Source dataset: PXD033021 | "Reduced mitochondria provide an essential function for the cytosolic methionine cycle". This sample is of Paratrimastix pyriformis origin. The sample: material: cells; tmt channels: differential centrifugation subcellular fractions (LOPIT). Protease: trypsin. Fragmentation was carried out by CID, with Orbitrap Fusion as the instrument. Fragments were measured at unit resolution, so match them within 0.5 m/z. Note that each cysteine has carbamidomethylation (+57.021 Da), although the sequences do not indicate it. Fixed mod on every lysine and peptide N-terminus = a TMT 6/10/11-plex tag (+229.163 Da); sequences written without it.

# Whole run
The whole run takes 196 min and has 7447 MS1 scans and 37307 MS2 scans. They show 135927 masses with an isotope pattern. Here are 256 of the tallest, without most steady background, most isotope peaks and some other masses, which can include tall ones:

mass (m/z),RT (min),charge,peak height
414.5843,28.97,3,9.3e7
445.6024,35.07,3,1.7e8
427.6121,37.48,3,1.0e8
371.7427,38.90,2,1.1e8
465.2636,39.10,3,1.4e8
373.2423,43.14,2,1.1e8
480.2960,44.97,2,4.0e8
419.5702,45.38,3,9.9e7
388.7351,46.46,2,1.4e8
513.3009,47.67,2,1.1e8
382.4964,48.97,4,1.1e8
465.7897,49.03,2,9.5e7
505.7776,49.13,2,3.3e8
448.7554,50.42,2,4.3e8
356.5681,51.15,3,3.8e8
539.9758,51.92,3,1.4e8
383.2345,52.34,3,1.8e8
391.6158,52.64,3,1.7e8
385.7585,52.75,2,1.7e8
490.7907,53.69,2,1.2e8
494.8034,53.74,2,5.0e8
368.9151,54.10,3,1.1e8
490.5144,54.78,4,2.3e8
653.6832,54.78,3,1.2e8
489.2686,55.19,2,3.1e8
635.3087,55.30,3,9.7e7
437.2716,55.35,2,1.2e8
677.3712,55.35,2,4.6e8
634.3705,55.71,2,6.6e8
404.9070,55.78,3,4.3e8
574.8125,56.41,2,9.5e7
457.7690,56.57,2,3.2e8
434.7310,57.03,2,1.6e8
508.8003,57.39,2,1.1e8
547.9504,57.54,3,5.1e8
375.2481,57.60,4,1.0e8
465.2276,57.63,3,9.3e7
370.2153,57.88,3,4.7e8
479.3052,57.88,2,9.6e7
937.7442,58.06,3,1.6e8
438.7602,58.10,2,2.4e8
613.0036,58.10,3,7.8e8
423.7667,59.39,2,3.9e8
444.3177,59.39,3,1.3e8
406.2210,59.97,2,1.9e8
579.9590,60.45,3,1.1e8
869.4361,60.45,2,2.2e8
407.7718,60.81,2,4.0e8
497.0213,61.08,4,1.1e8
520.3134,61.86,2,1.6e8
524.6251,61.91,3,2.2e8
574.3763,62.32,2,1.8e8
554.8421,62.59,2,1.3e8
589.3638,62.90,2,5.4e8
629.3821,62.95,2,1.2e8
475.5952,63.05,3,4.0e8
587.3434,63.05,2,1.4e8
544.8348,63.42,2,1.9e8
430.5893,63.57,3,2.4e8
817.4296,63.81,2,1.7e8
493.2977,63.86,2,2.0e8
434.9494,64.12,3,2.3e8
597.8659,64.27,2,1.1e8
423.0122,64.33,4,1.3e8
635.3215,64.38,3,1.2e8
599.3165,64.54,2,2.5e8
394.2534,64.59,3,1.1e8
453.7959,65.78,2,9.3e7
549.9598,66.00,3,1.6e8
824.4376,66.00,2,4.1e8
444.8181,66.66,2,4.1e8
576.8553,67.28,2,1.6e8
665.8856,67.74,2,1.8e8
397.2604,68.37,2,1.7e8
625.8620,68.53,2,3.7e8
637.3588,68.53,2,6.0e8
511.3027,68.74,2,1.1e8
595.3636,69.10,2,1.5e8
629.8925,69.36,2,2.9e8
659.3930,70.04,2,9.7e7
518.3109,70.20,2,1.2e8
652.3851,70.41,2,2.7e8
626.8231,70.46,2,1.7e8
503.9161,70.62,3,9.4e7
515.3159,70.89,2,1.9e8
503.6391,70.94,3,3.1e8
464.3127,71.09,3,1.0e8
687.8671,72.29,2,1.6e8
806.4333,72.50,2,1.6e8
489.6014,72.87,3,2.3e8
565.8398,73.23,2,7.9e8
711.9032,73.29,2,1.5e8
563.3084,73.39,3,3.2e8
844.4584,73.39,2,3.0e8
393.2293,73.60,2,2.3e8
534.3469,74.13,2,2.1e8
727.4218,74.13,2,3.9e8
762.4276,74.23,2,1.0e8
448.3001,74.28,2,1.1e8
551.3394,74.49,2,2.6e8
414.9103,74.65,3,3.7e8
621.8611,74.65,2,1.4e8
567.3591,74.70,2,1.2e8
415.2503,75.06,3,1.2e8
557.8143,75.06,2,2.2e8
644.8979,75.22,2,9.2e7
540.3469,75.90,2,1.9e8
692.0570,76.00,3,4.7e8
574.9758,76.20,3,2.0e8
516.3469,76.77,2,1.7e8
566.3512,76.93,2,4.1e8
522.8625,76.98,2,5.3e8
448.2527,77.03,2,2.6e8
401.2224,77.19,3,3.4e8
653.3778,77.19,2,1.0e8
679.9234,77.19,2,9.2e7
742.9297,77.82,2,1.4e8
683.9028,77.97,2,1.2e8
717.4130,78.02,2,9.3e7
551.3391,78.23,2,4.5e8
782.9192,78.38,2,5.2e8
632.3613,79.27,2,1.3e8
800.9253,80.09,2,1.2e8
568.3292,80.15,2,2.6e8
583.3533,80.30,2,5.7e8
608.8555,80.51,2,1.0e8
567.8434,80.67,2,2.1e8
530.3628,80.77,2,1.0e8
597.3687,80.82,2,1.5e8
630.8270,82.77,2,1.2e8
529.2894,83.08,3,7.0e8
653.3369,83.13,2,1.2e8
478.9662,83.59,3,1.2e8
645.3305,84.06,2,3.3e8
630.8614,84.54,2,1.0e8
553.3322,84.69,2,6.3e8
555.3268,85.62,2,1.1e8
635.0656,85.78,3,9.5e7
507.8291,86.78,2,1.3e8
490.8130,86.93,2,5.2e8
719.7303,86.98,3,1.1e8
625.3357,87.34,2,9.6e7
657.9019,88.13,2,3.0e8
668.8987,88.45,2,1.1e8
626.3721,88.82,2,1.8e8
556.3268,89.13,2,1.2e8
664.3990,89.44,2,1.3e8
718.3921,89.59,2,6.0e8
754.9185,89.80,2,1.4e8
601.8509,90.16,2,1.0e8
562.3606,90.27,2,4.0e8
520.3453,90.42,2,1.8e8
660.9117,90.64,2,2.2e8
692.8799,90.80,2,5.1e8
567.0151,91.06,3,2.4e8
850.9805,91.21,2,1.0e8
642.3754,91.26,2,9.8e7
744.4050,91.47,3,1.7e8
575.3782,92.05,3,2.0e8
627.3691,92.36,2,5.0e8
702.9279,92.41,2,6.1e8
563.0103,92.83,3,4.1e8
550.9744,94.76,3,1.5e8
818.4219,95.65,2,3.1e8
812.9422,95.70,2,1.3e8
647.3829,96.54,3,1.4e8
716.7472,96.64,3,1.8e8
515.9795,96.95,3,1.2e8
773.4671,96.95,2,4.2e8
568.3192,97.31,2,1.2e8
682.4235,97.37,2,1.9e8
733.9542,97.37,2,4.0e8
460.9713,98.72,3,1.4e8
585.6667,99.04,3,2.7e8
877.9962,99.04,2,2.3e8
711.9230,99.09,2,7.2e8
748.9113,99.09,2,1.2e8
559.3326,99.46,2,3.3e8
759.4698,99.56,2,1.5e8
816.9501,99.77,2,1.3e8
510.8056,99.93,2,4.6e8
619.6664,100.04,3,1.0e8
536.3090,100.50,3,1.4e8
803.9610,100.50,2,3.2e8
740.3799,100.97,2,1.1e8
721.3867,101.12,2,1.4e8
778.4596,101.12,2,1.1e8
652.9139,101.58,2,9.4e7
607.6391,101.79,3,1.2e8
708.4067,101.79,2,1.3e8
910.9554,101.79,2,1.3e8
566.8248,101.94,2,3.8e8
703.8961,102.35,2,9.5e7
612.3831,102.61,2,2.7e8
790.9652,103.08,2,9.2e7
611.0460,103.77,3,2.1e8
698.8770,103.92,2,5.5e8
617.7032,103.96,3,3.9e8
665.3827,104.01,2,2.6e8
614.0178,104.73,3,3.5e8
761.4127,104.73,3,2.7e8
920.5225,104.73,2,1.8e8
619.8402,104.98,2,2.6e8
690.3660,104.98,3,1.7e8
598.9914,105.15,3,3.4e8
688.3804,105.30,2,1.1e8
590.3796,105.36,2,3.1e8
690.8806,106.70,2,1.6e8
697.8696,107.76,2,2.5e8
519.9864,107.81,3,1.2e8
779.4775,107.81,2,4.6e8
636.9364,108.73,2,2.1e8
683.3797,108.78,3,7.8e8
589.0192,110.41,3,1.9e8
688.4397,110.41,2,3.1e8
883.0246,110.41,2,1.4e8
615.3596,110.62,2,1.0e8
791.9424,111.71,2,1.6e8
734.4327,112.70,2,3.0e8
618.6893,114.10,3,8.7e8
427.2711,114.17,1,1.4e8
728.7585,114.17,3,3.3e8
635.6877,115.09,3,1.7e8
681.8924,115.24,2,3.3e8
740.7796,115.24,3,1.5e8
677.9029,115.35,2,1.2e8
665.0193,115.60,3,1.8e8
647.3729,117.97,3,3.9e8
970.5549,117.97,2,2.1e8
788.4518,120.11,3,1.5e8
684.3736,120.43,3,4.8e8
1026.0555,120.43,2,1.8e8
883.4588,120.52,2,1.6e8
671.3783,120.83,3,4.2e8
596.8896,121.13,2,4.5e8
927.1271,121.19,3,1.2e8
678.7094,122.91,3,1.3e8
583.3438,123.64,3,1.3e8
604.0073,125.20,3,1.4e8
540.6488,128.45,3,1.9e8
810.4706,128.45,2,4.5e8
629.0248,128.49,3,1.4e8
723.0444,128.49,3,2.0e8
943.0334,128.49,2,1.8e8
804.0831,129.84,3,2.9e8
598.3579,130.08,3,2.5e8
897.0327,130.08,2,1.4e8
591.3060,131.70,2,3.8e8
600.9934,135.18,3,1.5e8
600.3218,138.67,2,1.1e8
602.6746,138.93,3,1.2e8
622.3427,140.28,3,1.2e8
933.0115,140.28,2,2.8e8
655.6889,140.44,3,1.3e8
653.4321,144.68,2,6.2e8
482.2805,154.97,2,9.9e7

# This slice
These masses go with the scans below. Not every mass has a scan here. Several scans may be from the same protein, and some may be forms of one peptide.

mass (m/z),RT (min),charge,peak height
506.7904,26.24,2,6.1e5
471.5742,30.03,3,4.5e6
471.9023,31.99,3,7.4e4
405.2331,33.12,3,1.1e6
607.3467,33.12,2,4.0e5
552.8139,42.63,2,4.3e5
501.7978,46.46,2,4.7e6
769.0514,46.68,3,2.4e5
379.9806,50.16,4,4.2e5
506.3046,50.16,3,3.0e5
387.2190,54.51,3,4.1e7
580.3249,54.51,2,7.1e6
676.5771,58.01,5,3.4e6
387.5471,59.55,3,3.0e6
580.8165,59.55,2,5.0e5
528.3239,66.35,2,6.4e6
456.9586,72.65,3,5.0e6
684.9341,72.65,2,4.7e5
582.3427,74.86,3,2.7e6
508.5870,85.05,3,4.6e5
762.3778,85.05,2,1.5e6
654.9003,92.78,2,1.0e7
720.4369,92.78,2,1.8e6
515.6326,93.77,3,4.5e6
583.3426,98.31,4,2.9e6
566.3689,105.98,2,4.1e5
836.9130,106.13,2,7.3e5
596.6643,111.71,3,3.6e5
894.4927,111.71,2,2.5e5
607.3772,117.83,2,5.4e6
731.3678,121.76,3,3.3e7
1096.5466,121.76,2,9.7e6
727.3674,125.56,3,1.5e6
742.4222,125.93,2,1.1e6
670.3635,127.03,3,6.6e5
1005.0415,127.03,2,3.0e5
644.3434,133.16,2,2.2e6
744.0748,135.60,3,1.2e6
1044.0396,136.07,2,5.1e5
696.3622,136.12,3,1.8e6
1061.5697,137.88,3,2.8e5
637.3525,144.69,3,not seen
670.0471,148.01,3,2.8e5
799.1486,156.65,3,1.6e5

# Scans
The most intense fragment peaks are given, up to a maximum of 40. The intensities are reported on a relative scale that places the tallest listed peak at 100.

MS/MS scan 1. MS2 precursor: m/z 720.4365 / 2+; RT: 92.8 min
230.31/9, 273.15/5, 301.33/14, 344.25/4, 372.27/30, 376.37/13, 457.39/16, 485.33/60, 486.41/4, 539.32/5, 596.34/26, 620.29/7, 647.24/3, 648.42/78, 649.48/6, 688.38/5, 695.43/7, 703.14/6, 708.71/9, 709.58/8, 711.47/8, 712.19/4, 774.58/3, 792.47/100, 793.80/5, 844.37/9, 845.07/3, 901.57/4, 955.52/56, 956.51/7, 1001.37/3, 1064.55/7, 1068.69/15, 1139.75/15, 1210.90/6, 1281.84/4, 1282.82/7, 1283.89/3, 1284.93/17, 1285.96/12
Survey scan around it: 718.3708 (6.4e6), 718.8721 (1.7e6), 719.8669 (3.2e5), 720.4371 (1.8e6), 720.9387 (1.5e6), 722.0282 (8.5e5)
Candidate: AAIYPVGYK, 0.99
Annotation:
m/z 273.15: a1
m/z 301.33: b1
m/z 344.25: a2
m/z 372.27: b2
m/z 376.37: y1
m/z 457.39: a3
m/z 485.33: b3
m/z 486.41: b3 isotope
m/z 539.32: y2
m/z 596.34: y3
m/z 648.42: b4
m/z 649.48: b4 isotope
m/z 695.43: y4
m/z 711.47: parent-H2O^2
m/z 792.47: y5
m/z 844.37: b6
m/z 901.57: b7
m/z 955.52: y6
m/z 956.51: y6 isotope
m/z 1064.55: b8
m/z 1068.69: y7
m/z 1139.75: y8

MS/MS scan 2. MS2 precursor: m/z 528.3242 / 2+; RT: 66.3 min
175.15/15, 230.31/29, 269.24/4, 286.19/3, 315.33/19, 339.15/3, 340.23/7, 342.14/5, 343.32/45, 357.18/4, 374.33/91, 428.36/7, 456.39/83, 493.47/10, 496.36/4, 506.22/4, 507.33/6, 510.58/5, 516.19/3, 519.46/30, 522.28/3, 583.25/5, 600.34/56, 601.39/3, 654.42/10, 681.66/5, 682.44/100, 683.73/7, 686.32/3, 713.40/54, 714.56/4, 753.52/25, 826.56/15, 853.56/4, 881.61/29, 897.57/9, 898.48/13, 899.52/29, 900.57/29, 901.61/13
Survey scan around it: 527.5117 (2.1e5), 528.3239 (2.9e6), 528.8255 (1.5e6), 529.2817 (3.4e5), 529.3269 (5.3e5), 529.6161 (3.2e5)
Candidate: IIPEAQR, 0.80 / other, 0.20
Annotation:
m/z 175.15: y1
m/z 286.19: y2-NH3
m/z 315.33: a1
m/z 343.32: b1
m/z 374.33: y3
m/z 428.36: a2
m/z 456.39: b2
m/z 519.46: parent-H2O^2
m/z 583.25: y5-NH3
m/z 600.34: y5
m/z 601.39: y5 isotope
m/z 682.44: b4
m/z 713.40: y6
m/z 714.56: y6 isotope
m/z 753.52: b5
m/z 853.56: a6
m/z 881.61: b6

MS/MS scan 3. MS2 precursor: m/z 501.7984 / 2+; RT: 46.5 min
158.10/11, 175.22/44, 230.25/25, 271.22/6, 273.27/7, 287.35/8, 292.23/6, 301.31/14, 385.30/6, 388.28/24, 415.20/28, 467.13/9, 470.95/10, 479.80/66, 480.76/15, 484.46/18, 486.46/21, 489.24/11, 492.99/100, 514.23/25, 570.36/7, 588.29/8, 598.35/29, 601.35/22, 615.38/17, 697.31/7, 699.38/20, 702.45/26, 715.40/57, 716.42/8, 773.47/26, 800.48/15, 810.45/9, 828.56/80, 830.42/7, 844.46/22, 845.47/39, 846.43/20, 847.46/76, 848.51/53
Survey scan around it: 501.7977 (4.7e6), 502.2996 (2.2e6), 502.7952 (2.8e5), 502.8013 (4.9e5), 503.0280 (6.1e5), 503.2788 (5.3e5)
Candidate: ANVSNLR, 0.99
Annotation:
m/z 158.10: y1-NH3
m/z 175.22: y1
m/z 271.22: y2-NH3
m/z 273.27: a1
m/z 301.31: b1
m/z 385.30: y3-NH3
m/z 415.20: b2
m/z 486.46: a3
m/z 489.24: y4
m/z 492.99: parent-H2O^2
m/z 514.23: b3
m/z 570.36: y5-H2O
m/z 588.29: y5
m/z 601.35: b4
m/z 697.31: b5-H2O
m/z 702.45: y6
m/z 715.40: b5
m/z 716.42: b5 isotope
m/z 800.48: a6
m/z 810.45: b6-H2O
m/z 828.56: b6

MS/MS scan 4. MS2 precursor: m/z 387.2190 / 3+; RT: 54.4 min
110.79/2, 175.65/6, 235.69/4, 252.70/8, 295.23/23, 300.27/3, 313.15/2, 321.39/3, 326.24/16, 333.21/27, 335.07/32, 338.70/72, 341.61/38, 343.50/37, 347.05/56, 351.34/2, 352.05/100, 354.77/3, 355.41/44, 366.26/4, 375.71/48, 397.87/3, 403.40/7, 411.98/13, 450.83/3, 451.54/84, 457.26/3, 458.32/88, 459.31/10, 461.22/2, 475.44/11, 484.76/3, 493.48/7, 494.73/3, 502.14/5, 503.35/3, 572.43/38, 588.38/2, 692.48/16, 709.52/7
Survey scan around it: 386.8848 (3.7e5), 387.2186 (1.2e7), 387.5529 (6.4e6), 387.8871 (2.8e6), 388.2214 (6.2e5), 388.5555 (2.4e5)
Candidate: LDNHLYR, 0.98
Annotation:
m/z 343.50: b1
m/z 352.05: y5^2
m/z 355.41: b4^2
m/z 411.98: b5^2
m/z 451.54: y3
m/z 458.32: b2
m/z 459.31: b2 isotope
m/z 493.48: b6^2
m/z 572.43: b3
m/z 588.38: y4
m/z 692.48: b4-NH3
m/z 709.52: b4

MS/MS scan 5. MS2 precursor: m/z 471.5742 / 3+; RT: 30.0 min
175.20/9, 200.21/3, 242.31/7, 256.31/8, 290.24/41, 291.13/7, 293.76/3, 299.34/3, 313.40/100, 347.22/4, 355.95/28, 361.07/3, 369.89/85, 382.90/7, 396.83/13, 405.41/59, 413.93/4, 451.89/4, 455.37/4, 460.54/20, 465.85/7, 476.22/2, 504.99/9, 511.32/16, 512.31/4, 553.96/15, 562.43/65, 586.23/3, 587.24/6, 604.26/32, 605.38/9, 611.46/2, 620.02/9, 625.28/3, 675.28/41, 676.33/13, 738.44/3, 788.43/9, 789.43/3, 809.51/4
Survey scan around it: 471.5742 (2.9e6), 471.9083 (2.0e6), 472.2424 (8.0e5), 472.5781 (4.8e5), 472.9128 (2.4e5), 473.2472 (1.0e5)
Candidate: GSHNLAQADDR, 0.99
Annotation:
m/z 175.20: y1
m/z 256.31: b3^2
m/z 290.24: y2
m/z 293.76: y5-H2O^2
m/z 313.40: b4^2
m/z 369.89: b5^2
m/z 405.41: b6^2
m/z 451.89: y8^2
m/z 460.54: b7-H2O^2
m/z 476.22: y4
m/z 504.99: b8^2
m/z 511.32: b3
m/z 512.31: b3 isotope
m/z 562.43: b9^2
m/z 587.24: y5-NH3
m/z 604.26: y5
m/z 605.38: y5 isotope
m/z 620.02: b10^2
m/z 625.28: b4
m/z 675.28: y6
m/z 676.33: y6 isotope
m/z 738.44: b5
m/z 788.43: y7
m/z 789.43: y7 isotope
m/z 809.51: b6

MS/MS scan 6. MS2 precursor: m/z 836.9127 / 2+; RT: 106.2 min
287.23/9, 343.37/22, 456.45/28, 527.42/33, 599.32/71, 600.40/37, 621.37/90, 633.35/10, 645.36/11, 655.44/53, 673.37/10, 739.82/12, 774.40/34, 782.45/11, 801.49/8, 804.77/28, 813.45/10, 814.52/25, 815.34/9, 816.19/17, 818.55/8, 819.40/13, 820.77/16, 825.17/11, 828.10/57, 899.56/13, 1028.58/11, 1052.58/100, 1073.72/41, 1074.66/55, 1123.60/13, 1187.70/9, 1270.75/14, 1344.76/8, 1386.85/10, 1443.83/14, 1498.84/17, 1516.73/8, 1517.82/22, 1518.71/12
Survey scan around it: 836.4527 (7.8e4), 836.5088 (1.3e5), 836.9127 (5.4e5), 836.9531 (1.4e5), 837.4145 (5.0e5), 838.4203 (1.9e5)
Candidate: GPNFEYDAFVER, 0.99
Annotation:
m/z 287.23: b1
m/z 621.37: y5
m/z 645.36: b4
m/z 774.40: b5
m/z 828.10: parent-H2O^2
m/z 899.56: y7
m/z 1028.58: y8
m/z 1052.58: b7
m/z 1123.60: b8
m/z 1270.75: b9
m/z 1386.85: y11
m/z 1498.84: b11

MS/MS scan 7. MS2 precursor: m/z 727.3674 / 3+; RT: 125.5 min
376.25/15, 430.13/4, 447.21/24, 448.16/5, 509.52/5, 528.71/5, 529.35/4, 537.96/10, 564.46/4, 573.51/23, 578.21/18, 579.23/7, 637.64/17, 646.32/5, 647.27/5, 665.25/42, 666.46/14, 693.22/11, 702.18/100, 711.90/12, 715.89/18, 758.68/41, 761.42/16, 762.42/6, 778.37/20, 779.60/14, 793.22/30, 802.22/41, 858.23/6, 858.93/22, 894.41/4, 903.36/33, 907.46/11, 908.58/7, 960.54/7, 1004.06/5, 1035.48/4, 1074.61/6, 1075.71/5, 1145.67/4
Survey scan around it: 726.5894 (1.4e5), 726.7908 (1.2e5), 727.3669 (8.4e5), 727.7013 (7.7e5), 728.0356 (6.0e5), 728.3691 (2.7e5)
Candidate: IW[Trp->Kynurenin]LDPSEAQEISMANSR, 0.75 / other, 0.25
Annotation:
m/z 376.25: y3
m/z 447.21: y4
m/z 448.16: y4 isotope
m/z 537.96: b7^2
m/z 564.46: b8-H2O^2
m/z 573.51: b8^2
m/z 578.21: y5
m/z 579.23: y5 isotope
m/z 637.64: b9^2
m/z 646.32: b3
m/z 647.27: y6-H2O
m/z 665.25: y6
m/z 702.18: b10^2
m/z 758.68: b11^2
m/z 761.42: b4
m/z 762.42: b4 isotope
m/z 778.37: y7
m/z 802.22: b12^2
m/z 903.36: b14^2
m/z 907.46: y8
m/z 908.58: y8 isotope
m/z 1035.48: y9
m/z 1074.61: b7
m/z 1075.71: b7 isotope
m/z 1145.67: b8

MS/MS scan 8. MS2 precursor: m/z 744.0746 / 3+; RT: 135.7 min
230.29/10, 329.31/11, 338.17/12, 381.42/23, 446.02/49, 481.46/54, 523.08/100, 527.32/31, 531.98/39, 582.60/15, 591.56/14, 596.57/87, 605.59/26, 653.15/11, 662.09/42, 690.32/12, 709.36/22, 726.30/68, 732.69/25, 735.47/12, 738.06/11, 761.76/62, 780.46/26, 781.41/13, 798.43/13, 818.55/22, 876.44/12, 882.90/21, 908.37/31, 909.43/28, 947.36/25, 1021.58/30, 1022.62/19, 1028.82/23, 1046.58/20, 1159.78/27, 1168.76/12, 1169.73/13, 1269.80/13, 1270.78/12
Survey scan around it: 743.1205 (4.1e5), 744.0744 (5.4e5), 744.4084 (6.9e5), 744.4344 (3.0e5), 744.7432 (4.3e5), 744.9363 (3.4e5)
Candidate: ALLPHEATFLQALEEYR, 0.99
Annotation:
m/z 338.17: y2
m/z 381.42: b5^2
m/z 446.02: b6^2
m/z 481.46: b7^2
m/z 523.08: b8-H2O^2
m/z 527.32: b3
m/z 531.98: b8^2
m/z 605.59: b9^2
m/z 653.15: b10-H2O^2
m/z 662.09: b10^2
m/z 709.36: y5
m/z 726.30: b11^2
m/z 735.47: y12^2
m/z 761.76: b12^2
m/z 780.46: y6
m/z 781.41: y6 isotope
m/z 882.90: b14^2
m/z 908.37: y7
m/z 947.36: b15^2
m/z 1021.58: y8
m/z 1022.62: y8 isotope
m/z 1028.82: b16^2
m/z 1168.76: y9
m/z 1269.80: y10
m/z 1270.78: y10 isotope

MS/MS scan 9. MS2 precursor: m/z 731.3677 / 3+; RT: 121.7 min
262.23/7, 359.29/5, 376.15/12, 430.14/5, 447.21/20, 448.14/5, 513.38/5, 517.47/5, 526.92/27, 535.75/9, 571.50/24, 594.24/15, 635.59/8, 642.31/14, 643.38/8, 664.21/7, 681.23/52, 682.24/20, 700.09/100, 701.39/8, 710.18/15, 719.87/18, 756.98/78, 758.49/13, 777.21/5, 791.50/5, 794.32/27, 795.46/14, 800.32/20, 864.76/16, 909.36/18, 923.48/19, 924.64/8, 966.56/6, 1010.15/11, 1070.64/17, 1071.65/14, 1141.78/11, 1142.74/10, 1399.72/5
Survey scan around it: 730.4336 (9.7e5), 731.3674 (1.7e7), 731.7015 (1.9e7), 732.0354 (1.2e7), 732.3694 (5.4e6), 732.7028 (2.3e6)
Candidate: IWLDPSEAQEISM[Oxidation]ANSR, 0.99
Annotation:
m/z 262.23: y2
m/z 359.29: y3-NH3
m/z 376.15: y3
m/z 430.14: y4-NH3
m/z 447.21: y4
m/z 448.14: y4 isotope
m/z 517.47: y9-H2O^2
m/z 535.75: b7^2
m/z 571.50: b8^2
m/z 594.24: y5
m/z 635.59: b9^2
m/z 642.31: b3
m/z 643.38: b3 isotope
m/z 664.21: y6-NH3
m/z 681.23: y6
m/z 682.24: y6 isotope
m/z 700.09: b10^2
m/z 777.21: y7-NH3
m/z 794.32: y7
m/z 795.46: y7 isotope
m/z 800.32: b12^2
m/z 909.36: b14^2
m/z 923.48: y8 or b6-H2O
m/z 1070.64: b7
m/z 1071.65: b7 isotope
m/z 1141.78: b8
m/z 1142.74: b8 isotope

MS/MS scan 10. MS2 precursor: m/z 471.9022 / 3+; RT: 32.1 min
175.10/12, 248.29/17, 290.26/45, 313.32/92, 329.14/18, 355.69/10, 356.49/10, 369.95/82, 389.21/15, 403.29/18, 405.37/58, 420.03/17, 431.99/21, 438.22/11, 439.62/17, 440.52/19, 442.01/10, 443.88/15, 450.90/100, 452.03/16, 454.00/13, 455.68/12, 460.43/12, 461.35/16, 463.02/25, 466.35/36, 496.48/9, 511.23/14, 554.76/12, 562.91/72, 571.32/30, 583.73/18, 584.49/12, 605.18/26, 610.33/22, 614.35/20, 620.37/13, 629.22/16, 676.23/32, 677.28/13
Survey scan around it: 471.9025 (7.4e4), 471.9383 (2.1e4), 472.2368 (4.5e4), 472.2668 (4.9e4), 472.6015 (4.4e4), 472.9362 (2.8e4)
Relative to scan 5, the neutral mass is about 0.98 Da heavier. Shared peaks include scan 5's b3, b4^2, b5^2, b9^2, b10^2, y1 and y2.
Candidate: GSHNLAQ[Deamidated]ADDR, 0.75 / other, 0.25
Annotation:
m/z 175.10: y1
m/z 290.26: y2
m/z 313.32: b4^2
m/z 369.95: b5^2
m/z 405.37: b6^2 or y3
m/z 466.35: parent-H2O^3
m/z 511.23: b3
m/z 562.91: b9^2
m/z 605.18: y5
m/z 620.37: b10^2
m/z 676.23: y6
m/z 677.28: y6 isotope

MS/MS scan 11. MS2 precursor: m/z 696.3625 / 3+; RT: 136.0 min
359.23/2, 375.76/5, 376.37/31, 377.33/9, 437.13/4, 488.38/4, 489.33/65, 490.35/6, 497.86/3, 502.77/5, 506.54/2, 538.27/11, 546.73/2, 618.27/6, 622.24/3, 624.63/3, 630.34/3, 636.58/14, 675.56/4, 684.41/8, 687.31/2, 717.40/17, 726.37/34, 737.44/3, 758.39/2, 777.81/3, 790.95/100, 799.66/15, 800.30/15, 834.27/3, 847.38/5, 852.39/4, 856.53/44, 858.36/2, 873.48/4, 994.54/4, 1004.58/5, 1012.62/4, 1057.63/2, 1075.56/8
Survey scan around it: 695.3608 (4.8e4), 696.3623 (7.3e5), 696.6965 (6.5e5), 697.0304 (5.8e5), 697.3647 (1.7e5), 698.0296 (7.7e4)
Candidate: FPGVQDMACDTFLK, 0.99
Annotation:
m/z 376.37: y1
m/z 489.33: y2
m/z 490.35: y2 isotope
m/z 502.77: b7^2
m/z 538.27: b8^2
m/z 618.27: b9^2
m/z 630.34: b4
m/z 636.58: y3
m/z 717.40: b11-H2O^2
m/z 726.37: b11^2
m/z 737.44: y4
m/z 758.39: b5
m/z 790.95: b12-H2O^2
m/z 800.30: b12^2
m/z 873.48: b6
m/z 994.54: y6-H2O
m/z 1004.58: b7
m/z 1012.62: y6
m/z 1057.63: b8-H2O
m/z 1075.56: b8

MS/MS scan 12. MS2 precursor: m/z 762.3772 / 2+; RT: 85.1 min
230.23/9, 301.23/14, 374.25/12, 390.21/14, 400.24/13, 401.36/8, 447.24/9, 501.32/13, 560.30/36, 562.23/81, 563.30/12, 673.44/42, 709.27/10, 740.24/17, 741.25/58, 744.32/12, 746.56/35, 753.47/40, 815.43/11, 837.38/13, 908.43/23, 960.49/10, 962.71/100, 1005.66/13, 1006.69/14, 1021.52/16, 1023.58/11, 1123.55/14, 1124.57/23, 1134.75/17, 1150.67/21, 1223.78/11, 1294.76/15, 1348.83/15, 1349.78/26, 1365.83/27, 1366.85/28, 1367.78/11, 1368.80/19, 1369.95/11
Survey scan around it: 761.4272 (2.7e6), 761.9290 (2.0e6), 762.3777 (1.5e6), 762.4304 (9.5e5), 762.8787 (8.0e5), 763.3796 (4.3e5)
Candidate: CGDFGAALEQAR, 0.99
Annotation:
m/z 374.25: y3
m/z 390.21: b1
m/z 447.24: b2
m/z 562.23: b3
m/z 563.30: b3 isotope
m/z 709.27: b4
m/z 753.47: parent-H2O^2
m/z 815.43: y8
m/z 837.38: b6
m/z 908.43: b7
m/z 962.71: y9
m/z 1021.52: b8
m/z 1134.75: y11
m/z 1150.67: b9
m/z 1349.78: b11

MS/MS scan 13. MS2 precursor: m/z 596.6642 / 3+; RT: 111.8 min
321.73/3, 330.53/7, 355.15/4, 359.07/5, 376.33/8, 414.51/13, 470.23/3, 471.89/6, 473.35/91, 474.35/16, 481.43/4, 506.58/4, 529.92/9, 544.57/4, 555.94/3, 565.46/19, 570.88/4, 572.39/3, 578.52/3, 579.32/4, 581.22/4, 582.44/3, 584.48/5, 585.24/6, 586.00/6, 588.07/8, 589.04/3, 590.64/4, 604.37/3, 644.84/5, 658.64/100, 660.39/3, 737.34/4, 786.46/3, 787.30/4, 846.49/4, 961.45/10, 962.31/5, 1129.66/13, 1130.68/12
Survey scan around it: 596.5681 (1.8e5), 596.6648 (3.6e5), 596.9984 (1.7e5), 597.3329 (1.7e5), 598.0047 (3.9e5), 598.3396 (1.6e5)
Candidate: GGM[Oxidation]LLEDPAWPK, 0.99
Annotation:
m/z 376.33: y1
m/z 414.51: y5^2
m/z 471.89: y6^2
m/z 473.35: y2
m/z 474.35: y2 isotope
m/z 481.43: b7^2
m/z 529.92: b8^2
m/z 565.46: b9^2
m/z 604.37: b4
m/z 658.64: b10^2
m/z 846.49: b6
m/z 961.45: b7
m/z 962.31: b7 isotope
m/z 1129.66: b9

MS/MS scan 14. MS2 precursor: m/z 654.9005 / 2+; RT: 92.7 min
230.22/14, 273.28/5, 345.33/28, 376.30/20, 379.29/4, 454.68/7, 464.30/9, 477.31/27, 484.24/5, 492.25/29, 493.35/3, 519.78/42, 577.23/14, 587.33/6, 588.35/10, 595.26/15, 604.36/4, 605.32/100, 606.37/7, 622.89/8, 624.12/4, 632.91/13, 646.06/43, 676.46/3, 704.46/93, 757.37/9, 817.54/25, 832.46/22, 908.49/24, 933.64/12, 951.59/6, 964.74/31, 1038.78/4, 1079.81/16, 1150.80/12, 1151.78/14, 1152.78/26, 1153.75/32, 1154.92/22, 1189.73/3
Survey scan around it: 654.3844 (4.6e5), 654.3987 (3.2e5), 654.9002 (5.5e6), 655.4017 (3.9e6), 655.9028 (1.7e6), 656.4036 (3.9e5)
Candidate: DFLVQTK, 0.98
Annotation:
m/z 345.33: b1
m/z 376.30: y1
m/z 464.30: a2
m/z 477.31: y2
m/z 492.25: b2
m/z 493.35: b2 isotope
m/z 577.23: a3
m/z 588.35: y3-NH3 or b3-NH3
m/z 605.32: b3 or y3
m/z 646.06: parent-H2O^2
m/z 676.46: a4
m/z 704.46: y4
m/z 817.54: y5
m/z 832.46: b5
m/z 933.64: b6
m/z 964.74: y6

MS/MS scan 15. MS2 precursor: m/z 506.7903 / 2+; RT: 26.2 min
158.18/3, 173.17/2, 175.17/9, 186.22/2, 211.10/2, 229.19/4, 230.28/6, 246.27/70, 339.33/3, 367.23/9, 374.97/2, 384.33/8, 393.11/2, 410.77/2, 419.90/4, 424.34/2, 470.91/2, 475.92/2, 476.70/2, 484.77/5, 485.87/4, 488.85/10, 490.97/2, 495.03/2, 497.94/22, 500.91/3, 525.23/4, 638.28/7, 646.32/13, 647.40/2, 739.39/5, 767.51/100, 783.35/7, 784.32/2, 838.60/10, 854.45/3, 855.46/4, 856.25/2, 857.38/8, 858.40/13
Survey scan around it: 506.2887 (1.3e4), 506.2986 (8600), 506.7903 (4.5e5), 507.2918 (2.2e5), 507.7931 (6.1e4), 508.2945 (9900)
Candidate: HGTIEAR, 0.98
Annotation:
m/z 158.18: y1-NH3
m/z 175.17: y1
m/z 229.19: y2-NH3
m/z 246.27: y2
m/z 339.33: a1
m/z 367.23: b1
m/z 424.34: b2
m/z 497.94: parent-H2O^2
m/z 525.23: b3
m/z 638.28: b4
m/z 646.32: y6
m/z 647.40: y6 isotope
m/z 739.39: a5
m/z 767.51: b5
m/z 838.60: b6

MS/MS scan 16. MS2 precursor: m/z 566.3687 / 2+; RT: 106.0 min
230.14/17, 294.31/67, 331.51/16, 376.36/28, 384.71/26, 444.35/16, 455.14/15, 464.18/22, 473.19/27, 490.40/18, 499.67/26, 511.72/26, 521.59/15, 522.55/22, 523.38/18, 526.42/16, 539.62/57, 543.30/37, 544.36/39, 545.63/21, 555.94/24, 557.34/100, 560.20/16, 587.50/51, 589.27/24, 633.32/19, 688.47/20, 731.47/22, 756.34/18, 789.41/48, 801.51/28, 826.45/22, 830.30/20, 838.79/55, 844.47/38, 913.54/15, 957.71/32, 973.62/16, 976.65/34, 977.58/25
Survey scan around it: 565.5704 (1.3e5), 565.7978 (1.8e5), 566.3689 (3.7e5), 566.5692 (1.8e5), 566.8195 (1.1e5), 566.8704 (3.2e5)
Candidate: TLVTSLLR, 0.90
Annotation:
m/z 444.35: b2
m/z 543.30: b3
m/z 557.34: parent-H2O^2
m/z 589.27: y5
m/z 688.47: y6
m/z 731.47: b5
m/z 801.51: y7
m/z 826.45: b6-H2O
m/z 844.47: b6
m/z 957.71: b7

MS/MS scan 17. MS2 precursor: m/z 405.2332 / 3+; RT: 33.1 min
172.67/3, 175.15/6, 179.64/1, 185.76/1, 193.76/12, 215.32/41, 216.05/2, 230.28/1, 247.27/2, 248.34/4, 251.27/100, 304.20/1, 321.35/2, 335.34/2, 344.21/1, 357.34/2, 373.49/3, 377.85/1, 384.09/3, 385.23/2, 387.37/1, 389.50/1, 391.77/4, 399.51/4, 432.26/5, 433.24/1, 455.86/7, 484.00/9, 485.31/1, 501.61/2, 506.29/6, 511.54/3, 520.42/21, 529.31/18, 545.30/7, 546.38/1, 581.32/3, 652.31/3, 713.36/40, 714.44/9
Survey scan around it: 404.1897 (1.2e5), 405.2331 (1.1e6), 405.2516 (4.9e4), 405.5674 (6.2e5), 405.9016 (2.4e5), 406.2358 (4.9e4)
Candidate: RDPALQER, 0.99
Annotation:
m/z 175.15: y1
m/z 193.76: b1^2
m/z 251.27: b2^2
m/z 335.34: b4^2
m/z 357.34: y6^2
m/z 391.77: b5^2
m/z 432.26: y3
m/z 433.24: y3 isotope
m/z 455.86: b6^2
m/z 520.42: b7^2
m/z 545.30: y4
m/z 546.38: y4 isotope
m/z 581.32: b3-NH3
m/z 713.36: y6
m/z 714.44: y6 isotope

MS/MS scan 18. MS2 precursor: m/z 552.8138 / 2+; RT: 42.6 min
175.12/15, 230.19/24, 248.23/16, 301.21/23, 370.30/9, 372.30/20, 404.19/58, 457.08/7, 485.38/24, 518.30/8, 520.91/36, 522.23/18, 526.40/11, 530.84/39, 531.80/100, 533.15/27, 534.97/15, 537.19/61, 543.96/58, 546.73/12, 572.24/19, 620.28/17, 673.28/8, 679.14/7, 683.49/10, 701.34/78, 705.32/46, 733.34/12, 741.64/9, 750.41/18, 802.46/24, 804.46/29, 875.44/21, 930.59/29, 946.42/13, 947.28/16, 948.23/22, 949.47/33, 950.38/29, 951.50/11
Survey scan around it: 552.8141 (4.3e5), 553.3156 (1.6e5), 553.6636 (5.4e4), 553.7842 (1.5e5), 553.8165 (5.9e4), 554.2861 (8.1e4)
Candidate: AALSETQR, 0.98
Annotation:
m/z 175.12: y1
m/z 301.21: b1
m/z 372.30: b2
m/z 404.19: y3
m/z 485.38: b3
m/z 533.15: y4
m/z 543.96: parent-H2O^2
m/z 572.24: b4
m/z 620.28: y5
m/z 683.49: b5-H2O
m/z 701.34: b5
m/z 733.34: y6
m/z 802.46: b6
m/z 804.46: y7
m/z 930.59: b7

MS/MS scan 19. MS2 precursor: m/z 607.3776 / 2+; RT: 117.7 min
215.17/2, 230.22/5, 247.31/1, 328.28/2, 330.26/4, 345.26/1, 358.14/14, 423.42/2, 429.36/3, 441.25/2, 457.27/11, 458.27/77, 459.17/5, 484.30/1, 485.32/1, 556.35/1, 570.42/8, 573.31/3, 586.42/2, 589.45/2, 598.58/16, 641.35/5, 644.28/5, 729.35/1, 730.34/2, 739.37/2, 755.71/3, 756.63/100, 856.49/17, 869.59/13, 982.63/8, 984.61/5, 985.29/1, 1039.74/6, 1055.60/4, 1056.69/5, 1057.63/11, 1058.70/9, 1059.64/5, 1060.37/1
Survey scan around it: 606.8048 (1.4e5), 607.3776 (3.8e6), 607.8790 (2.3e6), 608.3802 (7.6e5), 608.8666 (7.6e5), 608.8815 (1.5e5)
Candidate: QVLADLLGR, 0.99
Annotation:
m/z 215.17: y2-NH3
m/z 328.28: y3-NH3
m/z 330.26: a1
m/z 345.26: y3
m/z 358.14: b1
m/z 429.36: a2
m/z 457.27: b2
m/z 458.27: y4
m/z 459.17: y4 isotope
m/z 570.42: b3
m/z 573.31: y5
m/z 598.58: parent-H2O^2
m/z 641.35: b4
m/z 644.28: y6
m/z 756.63: b5
m/z 856.49: y8
m/z 869.59: b6
m/z 982.63: b7
m/z 1039.74: b8

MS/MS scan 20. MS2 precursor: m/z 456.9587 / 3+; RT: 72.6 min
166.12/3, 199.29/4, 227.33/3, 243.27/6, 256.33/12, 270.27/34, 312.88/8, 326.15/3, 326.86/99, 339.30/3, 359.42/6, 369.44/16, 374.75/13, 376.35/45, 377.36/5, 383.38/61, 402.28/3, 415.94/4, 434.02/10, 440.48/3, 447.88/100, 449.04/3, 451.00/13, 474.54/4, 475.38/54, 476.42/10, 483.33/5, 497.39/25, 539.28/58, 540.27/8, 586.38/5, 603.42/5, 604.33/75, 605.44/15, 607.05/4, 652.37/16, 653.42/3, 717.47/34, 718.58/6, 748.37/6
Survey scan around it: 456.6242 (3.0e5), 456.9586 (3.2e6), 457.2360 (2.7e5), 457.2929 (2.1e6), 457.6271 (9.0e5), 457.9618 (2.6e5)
Candidate: ATHLLEVK, 0.99
Annotation:
m/z 270.27: b3^2
m/z 326.86: b4^2
m/z 359.42: y4^2
m/z 376.35: y1
m/z 377.36: y1 isotope
m/z 383.38: b5^2
m/z 402.28: b2
m/z 415.94: y5^2
m/z 447.88: b6^2
m/z 451.00: parent-H2O^3
m/z 475.38: y2
m/z 476.42: y2 isotope
m/z 497.39: b7^2
m/z 539.28: b3
m/z 540.27: b3 isotope
m/z 586.38: y3-H2O
m/z 604.33: y3
m/z 605.44: y3 isotope
m/z 652.37: b4
m/z 653.42: b4 isotope
m/z 717.47: y4
m/z 718.58: y4 isotope

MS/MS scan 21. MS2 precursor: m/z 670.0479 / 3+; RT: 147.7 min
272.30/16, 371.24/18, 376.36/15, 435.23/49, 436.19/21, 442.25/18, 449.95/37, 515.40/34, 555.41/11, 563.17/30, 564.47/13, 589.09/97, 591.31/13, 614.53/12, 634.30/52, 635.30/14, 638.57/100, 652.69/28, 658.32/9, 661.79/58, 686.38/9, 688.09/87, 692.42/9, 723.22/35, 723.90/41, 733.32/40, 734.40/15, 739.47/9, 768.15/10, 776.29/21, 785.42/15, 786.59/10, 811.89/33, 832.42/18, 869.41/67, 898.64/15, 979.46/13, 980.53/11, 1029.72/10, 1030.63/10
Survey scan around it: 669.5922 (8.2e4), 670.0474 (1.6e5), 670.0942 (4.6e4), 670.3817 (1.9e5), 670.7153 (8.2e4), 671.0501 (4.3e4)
Candidate: AVIASNIMFVVAQYPR, 0.99
Annotation:
m/z 435.23: y3
m/z 515.40: b8^2
m/z 563.17: y4
m/z 589.09: b9^2
m/z 634.30: y5
m/z 635.30: y5 isotope
m/z 638.57: b10^2
m/z 688.09: b11^2
m/z 723.90: b12^2
m/z 733.32: y6
m/z 734.40: y6 isotope
m/z 739.47: y13-H2O^2
m/z 785.42: b6
m/z 786.59: b6 isotope
m/z 832.42: y7
m/z 869.41: b14^2
m/z 898.64: b7
m/z 979.46: y8

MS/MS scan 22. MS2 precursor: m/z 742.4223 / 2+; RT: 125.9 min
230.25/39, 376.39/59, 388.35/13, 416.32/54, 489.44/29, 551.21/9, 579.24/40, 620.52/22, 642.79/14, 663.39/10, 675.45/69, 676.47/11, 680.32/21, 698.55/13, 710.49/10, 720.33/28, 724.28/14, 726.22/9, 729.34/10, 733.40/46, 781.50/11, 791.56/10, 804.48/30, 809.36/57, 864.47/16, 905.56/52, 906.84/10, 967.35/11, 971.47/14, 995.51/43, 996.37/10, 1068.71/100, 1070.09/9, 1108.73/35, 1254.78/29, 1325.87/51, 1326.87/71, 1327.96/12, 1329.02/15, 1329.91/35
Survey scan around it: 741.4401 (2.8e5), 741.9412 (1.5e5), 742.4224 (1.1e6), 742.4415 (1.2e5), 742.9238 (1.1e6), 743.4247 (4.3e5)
Candidate: WYTEWIK, 0.99
Annotation:
m/z 376.39: y1
m/z 388.35: a1
m/z 416.32: b1
m/z 489.44: y2
m/z 551.21: a2
m/z 579.24: b2
m/z 675.45: y3
m/z 676.47: y3 isotope
m/z 680.32: b3
m/z 733.40: parent-H2O^2
m/z 781.50: a4
m/z 791.56: b4-H2O
m/z 804.48: y4
m/z 809.36: b4
m/z 905.56: y5
m/z 995.51: b5
m/z 996.37: b5 isotope
m/z 1068.71: y6
m/z 1108.73: b6

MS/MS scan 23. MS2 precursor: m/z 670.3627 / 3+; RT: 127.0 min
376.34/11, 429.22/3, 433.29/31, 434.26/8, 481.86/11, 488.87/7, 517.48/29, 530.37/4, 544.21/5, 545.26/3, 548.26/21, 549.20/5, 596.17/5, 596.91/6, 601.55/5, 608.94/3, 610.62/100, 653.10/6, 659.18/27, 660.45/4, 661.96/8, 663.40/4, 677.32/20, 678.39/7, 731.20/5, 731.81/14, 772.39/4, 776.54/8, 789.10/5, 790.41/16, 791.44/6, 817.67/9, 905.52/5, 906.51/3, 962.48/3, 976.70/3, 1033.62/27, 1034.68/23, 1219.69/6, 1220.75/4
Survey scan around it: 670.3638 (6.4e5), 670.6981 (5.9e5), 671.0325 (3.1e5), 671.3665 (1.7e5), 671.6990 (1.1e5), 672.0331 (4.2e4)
Candidate: ASFQIEGAWLEDGK, 0.99
Annotation:
m/z 376.34: y1
m/z 433.29: y2
m/z 434.26: y2 isotope
m/z 481.86: b7^2
m/z 488.87: y6^2
m/z 517.48: b8^2
m/z 530.37: y3-H2O
m/z 548.26: y3
m/z 549.20: y3 isotope
m/z 601.55: b9-H2O^2
m/z 610.62: b9^2
m/z 660.45: y4-NH3
m/z 663.40: b4
m/z 677.32: y4
m/z 678.39: y4 isotope
m/z 731.81: b11^2
m/z 772.39: y5-H2O
m/z 776.54: b5
m/z 789.10: b12^2
m/z 790.41: y5
m/z 791.44: y5 isotope
m/z 817.67: b13^2
m/z 905.52: b6
m/z 906.51: b6 isotope
m/z 962.48: b7
m/z 976.70: y6
m/z 1033.62: b8
m/z 1219.69: b9
m/z 1220.75: b9 isotope

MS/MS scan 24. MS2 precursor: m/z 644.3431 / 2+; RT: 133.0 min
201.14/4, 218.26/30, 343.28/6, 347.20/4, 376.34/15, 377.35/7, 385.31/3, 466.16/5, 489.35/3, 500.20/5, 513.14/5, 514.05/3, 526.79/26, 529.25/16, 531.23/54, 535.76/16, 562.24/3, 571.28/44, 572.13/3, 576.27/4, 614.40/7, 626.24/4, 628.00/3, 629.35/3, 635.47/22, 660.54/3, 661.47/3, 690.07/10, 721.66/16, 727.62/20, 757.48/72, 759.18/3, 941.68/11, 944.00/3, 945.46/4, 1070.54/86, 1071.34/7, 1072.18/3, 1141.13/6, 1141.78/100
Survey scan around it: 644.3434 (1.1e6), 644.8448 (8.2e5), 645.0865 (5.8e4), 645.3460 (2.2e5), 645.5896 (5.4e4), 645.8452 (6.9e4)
Candidate: IWLDPSEAQ, 0.99
Annotation:
m/z 201.14: y2-NH3
m/z 218.26: y2
m/z 343.28: b1
m/z 347.20: y3
m/z 513.14: y5-H2O
m/z 529.25: b2
m/z 531.23: y5
m/z 614.40: a3
m/z 629.35: y6-NH3
m/z 635.47: parent-H2O^2
m/z 757.48: b4
m/z 759.18: y7
m/z 941.68: b6
m/z 945.46: y8
m/z 1070.54: b7
m/z 1141.78: b8

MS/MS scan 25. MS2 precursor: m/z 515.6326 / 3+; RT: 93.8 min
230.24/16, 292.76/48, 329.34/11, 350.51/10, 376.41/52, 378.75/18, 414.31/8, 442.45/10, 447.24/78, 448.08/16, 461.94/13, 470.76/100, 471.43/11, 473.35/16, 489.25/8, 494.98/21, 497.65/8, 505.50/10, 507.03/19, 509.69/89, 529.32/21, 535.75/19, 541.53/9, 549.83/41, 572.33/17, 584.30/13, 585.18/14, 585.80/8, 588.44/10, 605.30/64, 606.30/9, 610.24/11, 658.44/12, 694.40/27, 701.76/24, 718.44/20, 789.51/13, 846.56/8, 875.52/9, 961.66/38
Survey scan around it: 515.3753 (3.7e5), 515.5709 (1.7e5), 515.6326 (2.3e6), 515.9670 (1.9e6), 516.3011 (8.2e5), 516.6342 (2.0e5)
Candidate: LFDLAGDHAK, 0.99
Annotation:
m/z 292.76: y3^2
m/z 350.51: y4^2
m/z 376.41: y1
m/z 378.75: y5^2
m/z 414.31: y6^2
m/z 447.24: y2
m/z 448.08: y2 isotope
m/z 461.94: y7-H2O^2
m/z 470.76: y7^2
m/z 509.69: parent-H2O^3
m/z 549.83: b8^2
m/z 584.30: y3
m/z 585.18: b9^2
m/z 605.30: b3
m/z 606.30: b3 isotope
m/z 718.44: b4
m/z 789.51: b5
m/z 846.56: b6
m/z 961.66: b7

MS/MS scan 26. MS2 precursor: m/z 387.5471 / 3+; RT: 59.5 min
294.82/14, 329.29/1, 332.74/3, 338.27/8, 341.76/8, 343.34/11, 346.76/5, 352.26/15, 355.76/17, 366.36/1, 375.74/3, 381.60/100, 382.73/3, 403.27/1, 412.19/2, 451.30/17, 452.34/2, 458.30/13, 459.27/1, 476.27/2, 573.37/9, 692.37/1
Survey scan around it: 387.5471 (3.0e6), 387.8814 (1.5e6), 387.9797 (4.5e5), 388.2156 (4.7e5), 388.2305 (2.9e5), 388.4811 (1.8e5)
Compared with scan 4, this peptide measures about 0.98 Da heavier. Recurring here: that scan's b1, b2, b4^2, y3 and y5^2.
Candidate: LDN[Deamidated]HLYR, 0.98
Annotation:
m/z 294.82: y4^2
m/z 338.27: y2
m/z 343.34: b1
m/z 346.76: b4-H2O^2
m/z 352.26: y5^2
m/z 355.76: b4^2
m/z 381.60: parent-H2O^3
m/z 451.30: y3
m/z 452.34: y3 isotope
m/z 458.30: b2
m/z 459.27: b2 isotope
m/z 573.37: b3

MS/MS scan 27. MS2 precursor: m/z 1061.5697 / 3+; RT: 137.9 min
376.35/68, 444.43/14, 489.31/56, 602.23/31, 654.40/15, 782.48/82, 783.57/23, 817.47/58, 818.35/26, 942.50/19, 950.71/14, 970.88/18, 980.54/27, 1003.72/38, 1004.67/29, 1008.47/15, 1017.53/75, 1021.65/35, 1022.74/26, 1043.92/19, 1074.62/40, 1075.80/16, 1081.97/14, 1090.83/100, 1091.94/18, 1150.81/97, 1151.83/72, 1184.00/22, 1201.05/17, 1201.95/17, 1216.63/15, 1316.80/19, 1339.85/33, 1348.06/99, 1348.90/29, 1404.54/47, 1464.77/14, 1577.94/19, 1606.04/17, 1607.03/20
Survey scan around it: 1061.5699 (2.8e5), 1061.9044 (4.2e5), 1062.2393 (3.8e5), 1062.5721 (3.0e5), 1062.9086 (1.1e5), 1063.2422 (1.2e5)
Candidate: ITPLQPAAEPSEAATCNQAWSQILK, 0.99
Annotation:
m/z 376.35: y1
m/z 444.43: b2
m/z 489.31: y2
m/z 602.23: y3 or y8^2
m/z 654.40: b4
m/z 782.48: b5
m/z 783.57: b5 isotope
m/z 817.47: y5
m/z 818.35: y5 isotope
m/z 950.71: b7
m/z 1003.72: y6
m/z 1021.65: b8
m/z 1022.74: b8 isotope
m/z 1074.62: y7
m/z 1075.80: y7 isotope
m/z 1081.97: y17^2 or b19-H2O^2
m/z 1090.83: b19^2
m/z 1150.81: b9
m/z 1151.83: b9 isotope
m/z 1184.00: b20^2
m/z 1201.05: y20^2
m/z 1316.80: y9
m/z 1348.06: b23^2
m/z 1404.54: b24^2
m/z 1577.94: y11
m/z 1606.04: b14
m/z 1607.03: b14 isotope

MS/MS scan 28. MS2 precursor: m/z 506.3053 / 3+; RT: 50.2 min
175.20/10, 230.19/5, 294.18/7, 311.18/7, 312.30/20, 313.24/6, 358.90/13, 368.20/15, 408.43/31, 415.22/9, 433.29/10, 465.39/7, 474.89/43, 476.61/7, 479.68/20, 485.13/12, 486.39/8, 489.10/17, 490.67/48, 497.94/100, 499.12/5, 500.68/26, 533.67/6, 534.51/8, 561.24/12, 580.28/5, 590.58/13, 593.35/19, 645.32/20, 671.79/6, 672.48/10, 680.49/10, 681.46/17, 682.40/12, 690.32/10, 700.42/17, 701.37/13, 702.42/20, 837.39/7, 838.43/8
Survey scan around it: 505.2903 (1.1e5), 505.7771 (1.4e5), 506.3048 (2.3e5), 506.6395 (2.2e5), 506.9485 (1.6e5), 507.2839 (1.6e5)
Candidate: KLDNHLYR, 0.98
Annotation:
m/z 175.20: y1
m/z 294.18: b1^2
m/z 311.18: y7^3
m/z 408.43: b3^2
m/z 433.29: y3-H2O
m/z 465.39: b4^2
m/z 500.68: parent-H2O^3
m/z 590.58: b6^2
m/z 700.42: b2
m/z 702.42: y5

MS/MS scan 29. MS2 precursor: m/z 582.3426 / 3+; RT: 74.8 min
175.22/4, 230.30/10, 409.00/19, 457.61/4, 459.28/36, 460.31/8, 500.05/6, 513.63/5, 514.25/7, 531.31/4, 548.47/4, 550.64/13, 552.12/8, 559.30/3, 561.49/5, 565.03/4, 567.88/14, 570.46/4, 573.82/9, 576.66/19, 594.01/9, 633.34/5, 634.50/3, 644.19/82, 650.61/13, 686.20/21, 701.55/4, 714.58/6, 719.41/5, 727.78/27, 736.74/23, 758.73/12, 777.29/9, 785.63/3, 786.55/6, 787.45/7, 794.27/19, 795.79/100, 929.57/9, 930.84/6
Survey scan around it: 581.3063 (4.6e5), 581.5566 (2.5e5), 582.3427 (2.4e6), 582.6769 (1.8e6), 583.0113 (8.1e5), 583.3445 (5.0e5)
Candidate: NDKPICLATVR, 0.99
Annotation:
m/z 175.22: y1
m/z 230.30: b2^2
m/z 409.00: b3^2
m/z 459.28: b2
m/z 460.31: b2 isotope
m/z 559.30: y5
m/z 576.66: parent-H2O^3
m/z 594.01: b6^2
m/z 644.19: y9^2
m/z 650.61: b7^2
m/z 686.20: b8^2
m/z 701.55: y10^2
m/z 719.41: y6
m/z 727.78: b9-H2O^2 or b9-NH3^2
m/z 736.74: b9^2
m/z 777.29: b10-H2O^2 or b10-NH3^2
m/z 929.57: y8

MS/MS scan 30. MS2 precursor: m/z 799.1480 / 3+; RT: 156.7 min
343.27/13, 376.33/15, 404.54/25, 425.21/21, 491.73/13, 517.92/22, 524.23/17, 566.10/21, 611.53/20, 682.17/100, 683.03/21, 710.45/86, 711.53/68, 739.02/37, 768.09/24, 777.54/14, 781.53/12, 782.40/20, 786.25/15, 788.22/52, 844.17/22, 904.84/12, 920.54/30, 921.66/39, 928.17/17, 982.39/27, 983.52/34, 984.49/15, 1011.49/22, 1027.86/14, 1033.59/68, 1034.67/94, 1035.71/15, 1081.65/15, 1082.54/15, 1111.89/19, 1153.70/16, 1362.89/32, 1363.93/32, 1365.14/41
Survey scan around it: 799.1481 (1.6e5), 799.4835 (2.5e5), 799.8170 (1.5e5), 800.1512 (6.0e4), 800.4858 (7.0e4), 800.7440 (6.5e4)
Candidate: LPNGVPLLPLAVDETLVLHR, 0.99
Annotation:
m/z 343.27: b1
m/z 425.21: y3
m/z 491.73: y8^2
m/z 524.23: y4
m/z 682.17: y12^2
m/z 710.45: b5
m/z 920.54: b7
m/z 921.66: y17^2
m/z 982.39: y8
m/z 1033.59: b8
m/z 1081.65: y9
m/z 1362.89: y12
m/z 1363.93: y12 isotope

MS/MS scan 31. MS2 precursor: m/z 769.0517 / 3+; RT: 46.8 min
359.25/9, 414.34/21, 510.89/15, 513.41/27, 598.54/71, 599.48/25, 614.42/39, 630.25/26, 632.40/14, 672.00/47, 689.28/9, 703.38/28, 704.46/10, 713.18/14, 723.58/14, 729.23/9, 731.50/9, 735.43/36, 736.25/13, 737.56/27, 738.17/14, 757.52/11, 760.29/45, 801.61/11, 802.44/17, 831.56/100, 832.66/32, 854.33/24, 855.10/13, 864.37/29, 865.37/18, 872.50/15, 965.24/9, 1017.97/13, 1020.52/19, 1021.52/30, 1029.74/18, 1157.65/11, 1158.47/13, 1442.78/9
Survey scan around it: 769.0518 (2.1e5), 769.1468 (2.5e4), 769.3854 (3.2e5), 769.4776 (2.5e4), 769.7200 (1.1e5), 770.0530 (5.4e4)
Candidate: EQTDGAPTQQGVEHPSAAPR, 0.99
Annotation:
m/z 359.25: b1
m/z 414.34: y4
m/z 510.89: y10^2
m/z 598.54: y6
m/z 599.48: y6 isotope
m/z 672.00: b11^2
m/z 689.28: y13^2
m/z 703.38: b4
m/z 704.46: b4 isotope
m/z 735.43: y7
m/z 736.25: y7 isotope
m/z 738.17: y14^2
m/z 760.29: b5
m/z 831.56: b6
m/z 832.66: b6 isotope
m/z 854.33: b14^2
m/z 864.37: y8
m/z 865.37: y8 isotope
m/z 965.24: y19-H2O^2
m/z 1017.97: b18^2
m/z 1020.52: y10
m/z 1029.74: b8
m/z 1157.65: b9

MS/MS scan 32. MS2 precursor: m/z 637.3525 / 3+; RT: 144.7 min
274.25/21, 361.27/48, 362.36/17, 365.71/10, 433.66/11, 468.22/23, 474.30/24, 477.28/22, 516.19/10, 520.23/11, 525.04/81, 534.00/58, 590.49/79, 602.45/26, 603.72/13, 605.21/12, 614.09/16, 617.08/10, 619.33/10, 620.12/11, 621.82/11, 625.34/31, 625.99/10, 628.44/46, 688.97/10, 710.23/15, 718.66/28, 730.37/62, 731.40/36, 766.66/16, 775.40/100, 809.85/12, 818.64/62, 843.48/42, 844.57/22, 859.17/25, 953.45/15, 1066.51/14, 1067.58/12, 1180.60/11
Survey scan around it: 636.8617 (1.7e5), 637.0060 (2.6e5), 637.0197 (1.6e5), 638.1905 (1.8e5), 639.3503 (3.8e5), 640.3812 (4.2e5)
Candidate: DPYFNSLIQQLSVR isolated at M+1, 0.99
Annotation:
m/z 274.25: y2
m/z 361.27: y3
m/z 362.36: y3 isotope
m/z 365.71: y6^2
m/z 433.66: b5^2
m/z 474.30: y4
m/z 477.28: b6^2
m/z 525.04: b7-H2O^2
m/z 534.00: b7^2
m/z 590.49: b8^2
m/z 602.45: y5
m/z 605.21: b3
m/z 718.66: b10^2
m/z 730.37: y6
m/z 731.40: y6 isotope
m/z 775.40: b11^2
m/z 818.64: b12^2
m/z 843.48: y7
m/z 844.57: y7 isotope
m/z 859.17: b13-H2O^2
m/z 953.45: b6
m/z 1066.51: b7
m/z 1067.58: b7 isotope

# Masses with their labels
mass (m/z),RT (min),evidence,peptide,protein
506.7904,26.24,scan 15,HGTIEAR,Ribosomal protein L19 (A0ABQ8U7J0)
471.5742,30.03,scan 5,GSHNLAQADDR,Beta-glucosidase 4 (A0ABQ8URW1)
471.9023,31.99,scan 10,GSHNLAQ[Deamidated]ADDR (uncertain),"Beta-glucosidase 4 (A0ABQ8URW1), if the peptide is right"
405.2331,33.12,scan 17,RDPALQER,Nuclear pore protein (A0ABQ8UST2)
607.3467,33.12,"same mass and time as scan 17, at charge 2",RDPALQER,Nuclear pore protein (A0ABQ8UST2)
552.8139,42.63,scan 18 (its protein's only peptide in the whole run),AALSETQR,P68 RNA helicase (A0ABQ8UFI5) (rests on one peptide)
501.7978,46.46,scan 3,ANVSNLR,Palmitoyltransferase (A0ABQ8UQ12)
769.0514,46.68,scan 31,EQTDGAPTQQGVEHPSAAPR,Nuclear pore protein (A0ABQ8UST2)
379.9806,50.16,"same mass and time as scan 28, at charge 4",KLDNHLYR,Ribosomal protein L19 (A0ABQ8U7J0)
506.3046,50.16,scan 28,KLDNHLYR,Ribosomal protein L19 (A0ABQ8U7J0)
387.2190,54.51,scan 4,LDNHLYR,Ribosomal protein L19 (A0ABQ8U7J0)
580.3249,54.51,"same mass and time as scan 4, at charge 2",LDNHLYR,Ribosomal protein L19 (A0ABQ8U7J0)
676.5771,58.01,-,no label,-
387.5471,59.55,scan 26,LDN[Deamidated]HLYR,Ribosomal protein L19 (A0ABQ8U7J0)
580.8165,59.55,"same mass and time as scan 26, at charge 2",LDN[Deamidated]HLYR,Ribosomal protein L19 (A0ABQ8U7J0)
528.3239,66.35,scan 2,IIPEAQR (uncertain),"Ribosomal protein L19 (A0ABQ8U7J0), if the peptide is right"
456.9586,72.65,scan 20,ATHLLEVK,Ribosomal protein L19 (A0ABQ8U7J0)
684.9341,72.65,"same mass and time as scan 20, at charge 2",ATHLLEVK,Ribosomal protein L19 (A0ABQ8U7J0)
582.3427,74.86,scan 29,NDKPICLATVR,Palmitoyltransferase (A0ABQ8UQ12)
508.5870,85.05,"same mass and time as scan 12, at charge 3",CGDFGAALEQAR,Nuclear pore protein (A0ABQ8UST2)
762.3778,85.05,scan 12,CGDFGAALEQAR,Nuclear pore protein (A0ABQ8UST2)
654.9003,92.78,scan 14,DFLVQTK,Ribosomal protein L19 (A0ABQ8U7J0)
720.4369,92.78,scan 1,AAIYPVGYK,Ribosomal protein L19 (A0ABQ8U7J0)
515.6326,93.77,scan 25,LFDLAGDHAK,Nuclear pore protein (A0ABQ8UST2)
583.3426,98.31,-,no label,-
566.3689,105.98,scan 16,TLVTSLLR,DNA-dependent protein kinase catalytic subunit (A0ABQ8UT79)
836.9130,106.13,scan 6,GPNFEYDAFVER,DNA-dependent protein kinase catalytic subunit (A0ABQ8UT79)
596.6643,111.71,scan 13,GGM[Oxidation]LLEDPAWPK,Beta-glucosidase 4 (A0ABQ8URW1)
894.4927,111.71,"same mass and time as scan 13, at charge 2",GGM[Oxidation]LLEDPAWPK,Beta-glucosidase 4 (A0ABQ8URW1)
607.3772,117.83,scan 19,QVLADLLGR,Ribosomal protein L19 (A0ABQ8U7J0)
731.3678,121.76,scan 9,IWLDPSEAQEISM[Oxidation]ANSR,Ribosomal protein L19 (A0ABQ8U7J0)
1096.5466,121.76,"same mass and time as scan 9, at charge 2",IWLDPSEAQEISM[Oxidation]ANSR,Ribosomal protein L19 (A0ABQ8U7J0)
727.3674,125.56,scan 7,IW[Trp->Kynurenin]LDPSEAQEISMANSR (uncertain),"Ribosomal protein L19 (A0ABQ8U7J0), if the peptide is right"
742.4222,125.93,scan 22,WYTEWIK,Beta-glucosidase 4 (A0ABQ8URW1)
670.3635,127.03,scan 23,ASFQIEGAWLEDGK,Beta-glucosidase 4 (A0ABQ8URW1)
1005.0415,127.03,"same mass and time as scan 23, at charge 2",ASFQIEGAWLEDGK,Beta-glucosidase 4 (A0ABQ8URW1)
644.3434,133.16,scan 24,IWLDPSEAQ,Ribosomal protein L19 (A0ABQ8U7J0)
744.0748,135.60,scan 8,ALLPHEATFLQALEEYR,Nuclear pore protein (A0ABQ8UST2)
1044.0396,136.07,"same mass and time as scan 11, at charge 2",FPGVQDMACDTFLK,Ribosomal protein L19 (A0ABQ8U7J0)
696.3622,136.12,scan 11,FPGVQDMACDTFLK,Ribosomal protein L19 (A0ABQ8U7J0)
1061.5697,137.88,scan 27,ITPLQPAAEPSEAATCNQAWSQILK,Ribosomal protein L19 (A0ABQ8U7J0)
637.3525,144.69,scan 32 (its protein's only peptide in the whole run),DPYFNSLIQQLSVR isolated at M+1,P68 RNA helicase (A0ABQ8UFI5) (rests on one peptide)
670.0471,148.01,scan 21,AVIASNIMFVVAQYPR,Ribosomal protein L19 (A0ABQ8U7J0)
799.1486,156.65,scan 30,LPNGVPLLPLAVDETLVLHR,Ribosomal protein L19 (A0ABQ8U7J0)

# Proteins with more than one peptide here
- Scans 1, 4, 9, 11, 14, 15, 19, 20, 21, 24, 26, 27, 28 and 30: 13 peptides of Ribosomal protein L19 (PAPYR_10548, A0ABQ8U7J0). These scans cover residues 522-537, 561-574, 715-722, 955-963, 995-1001, 1098-1122, 1189-1208, 1222-1230, 2237-2253, 2297-2303 and 2329-2336 of its 2408 residues. Scans 2 and 7 may belong here too.
- Scans 3 and 29: 2 peptides of Palmitoyltransferase (PAPYR_4194, A0ABQ8UQ12). These scans cover residues 476-482 and 551-561 of its 724 residues.
- Scans 5, 13, 22 and 23: 4 peptides of Beta-glucosidase 4 (PAPYR_3664, A0ABQ8URW1). These scans cover residues 25-38, 196-206, 343-354 and 472-478 of its 482 residues. Scan 10 may belong here too.
- Scans 6 and 16: 2 peptides of DNA-dependent protein kinase catalytic subunit (PAPYR_1873, A0ABQ8UT79). These scans cover residues 2160-2167 and 2551-2562 of its 2878 residues.
- Scans 8, 12, 17, 25 and 31: 5 peptides of Nuclear pore protein (PAPYR_2077, A0ABQ8UST2). These scans cover residues 227-234, 275-303, 440-459 and 560-569 of its 748 residues.
- Scans 18 and 32: 2 peptides of P68 RNA helicase (PAPYR_7701, A0ABQ8UFI5). These scans cover residues 78-91 and 247-254 of its 798 residues.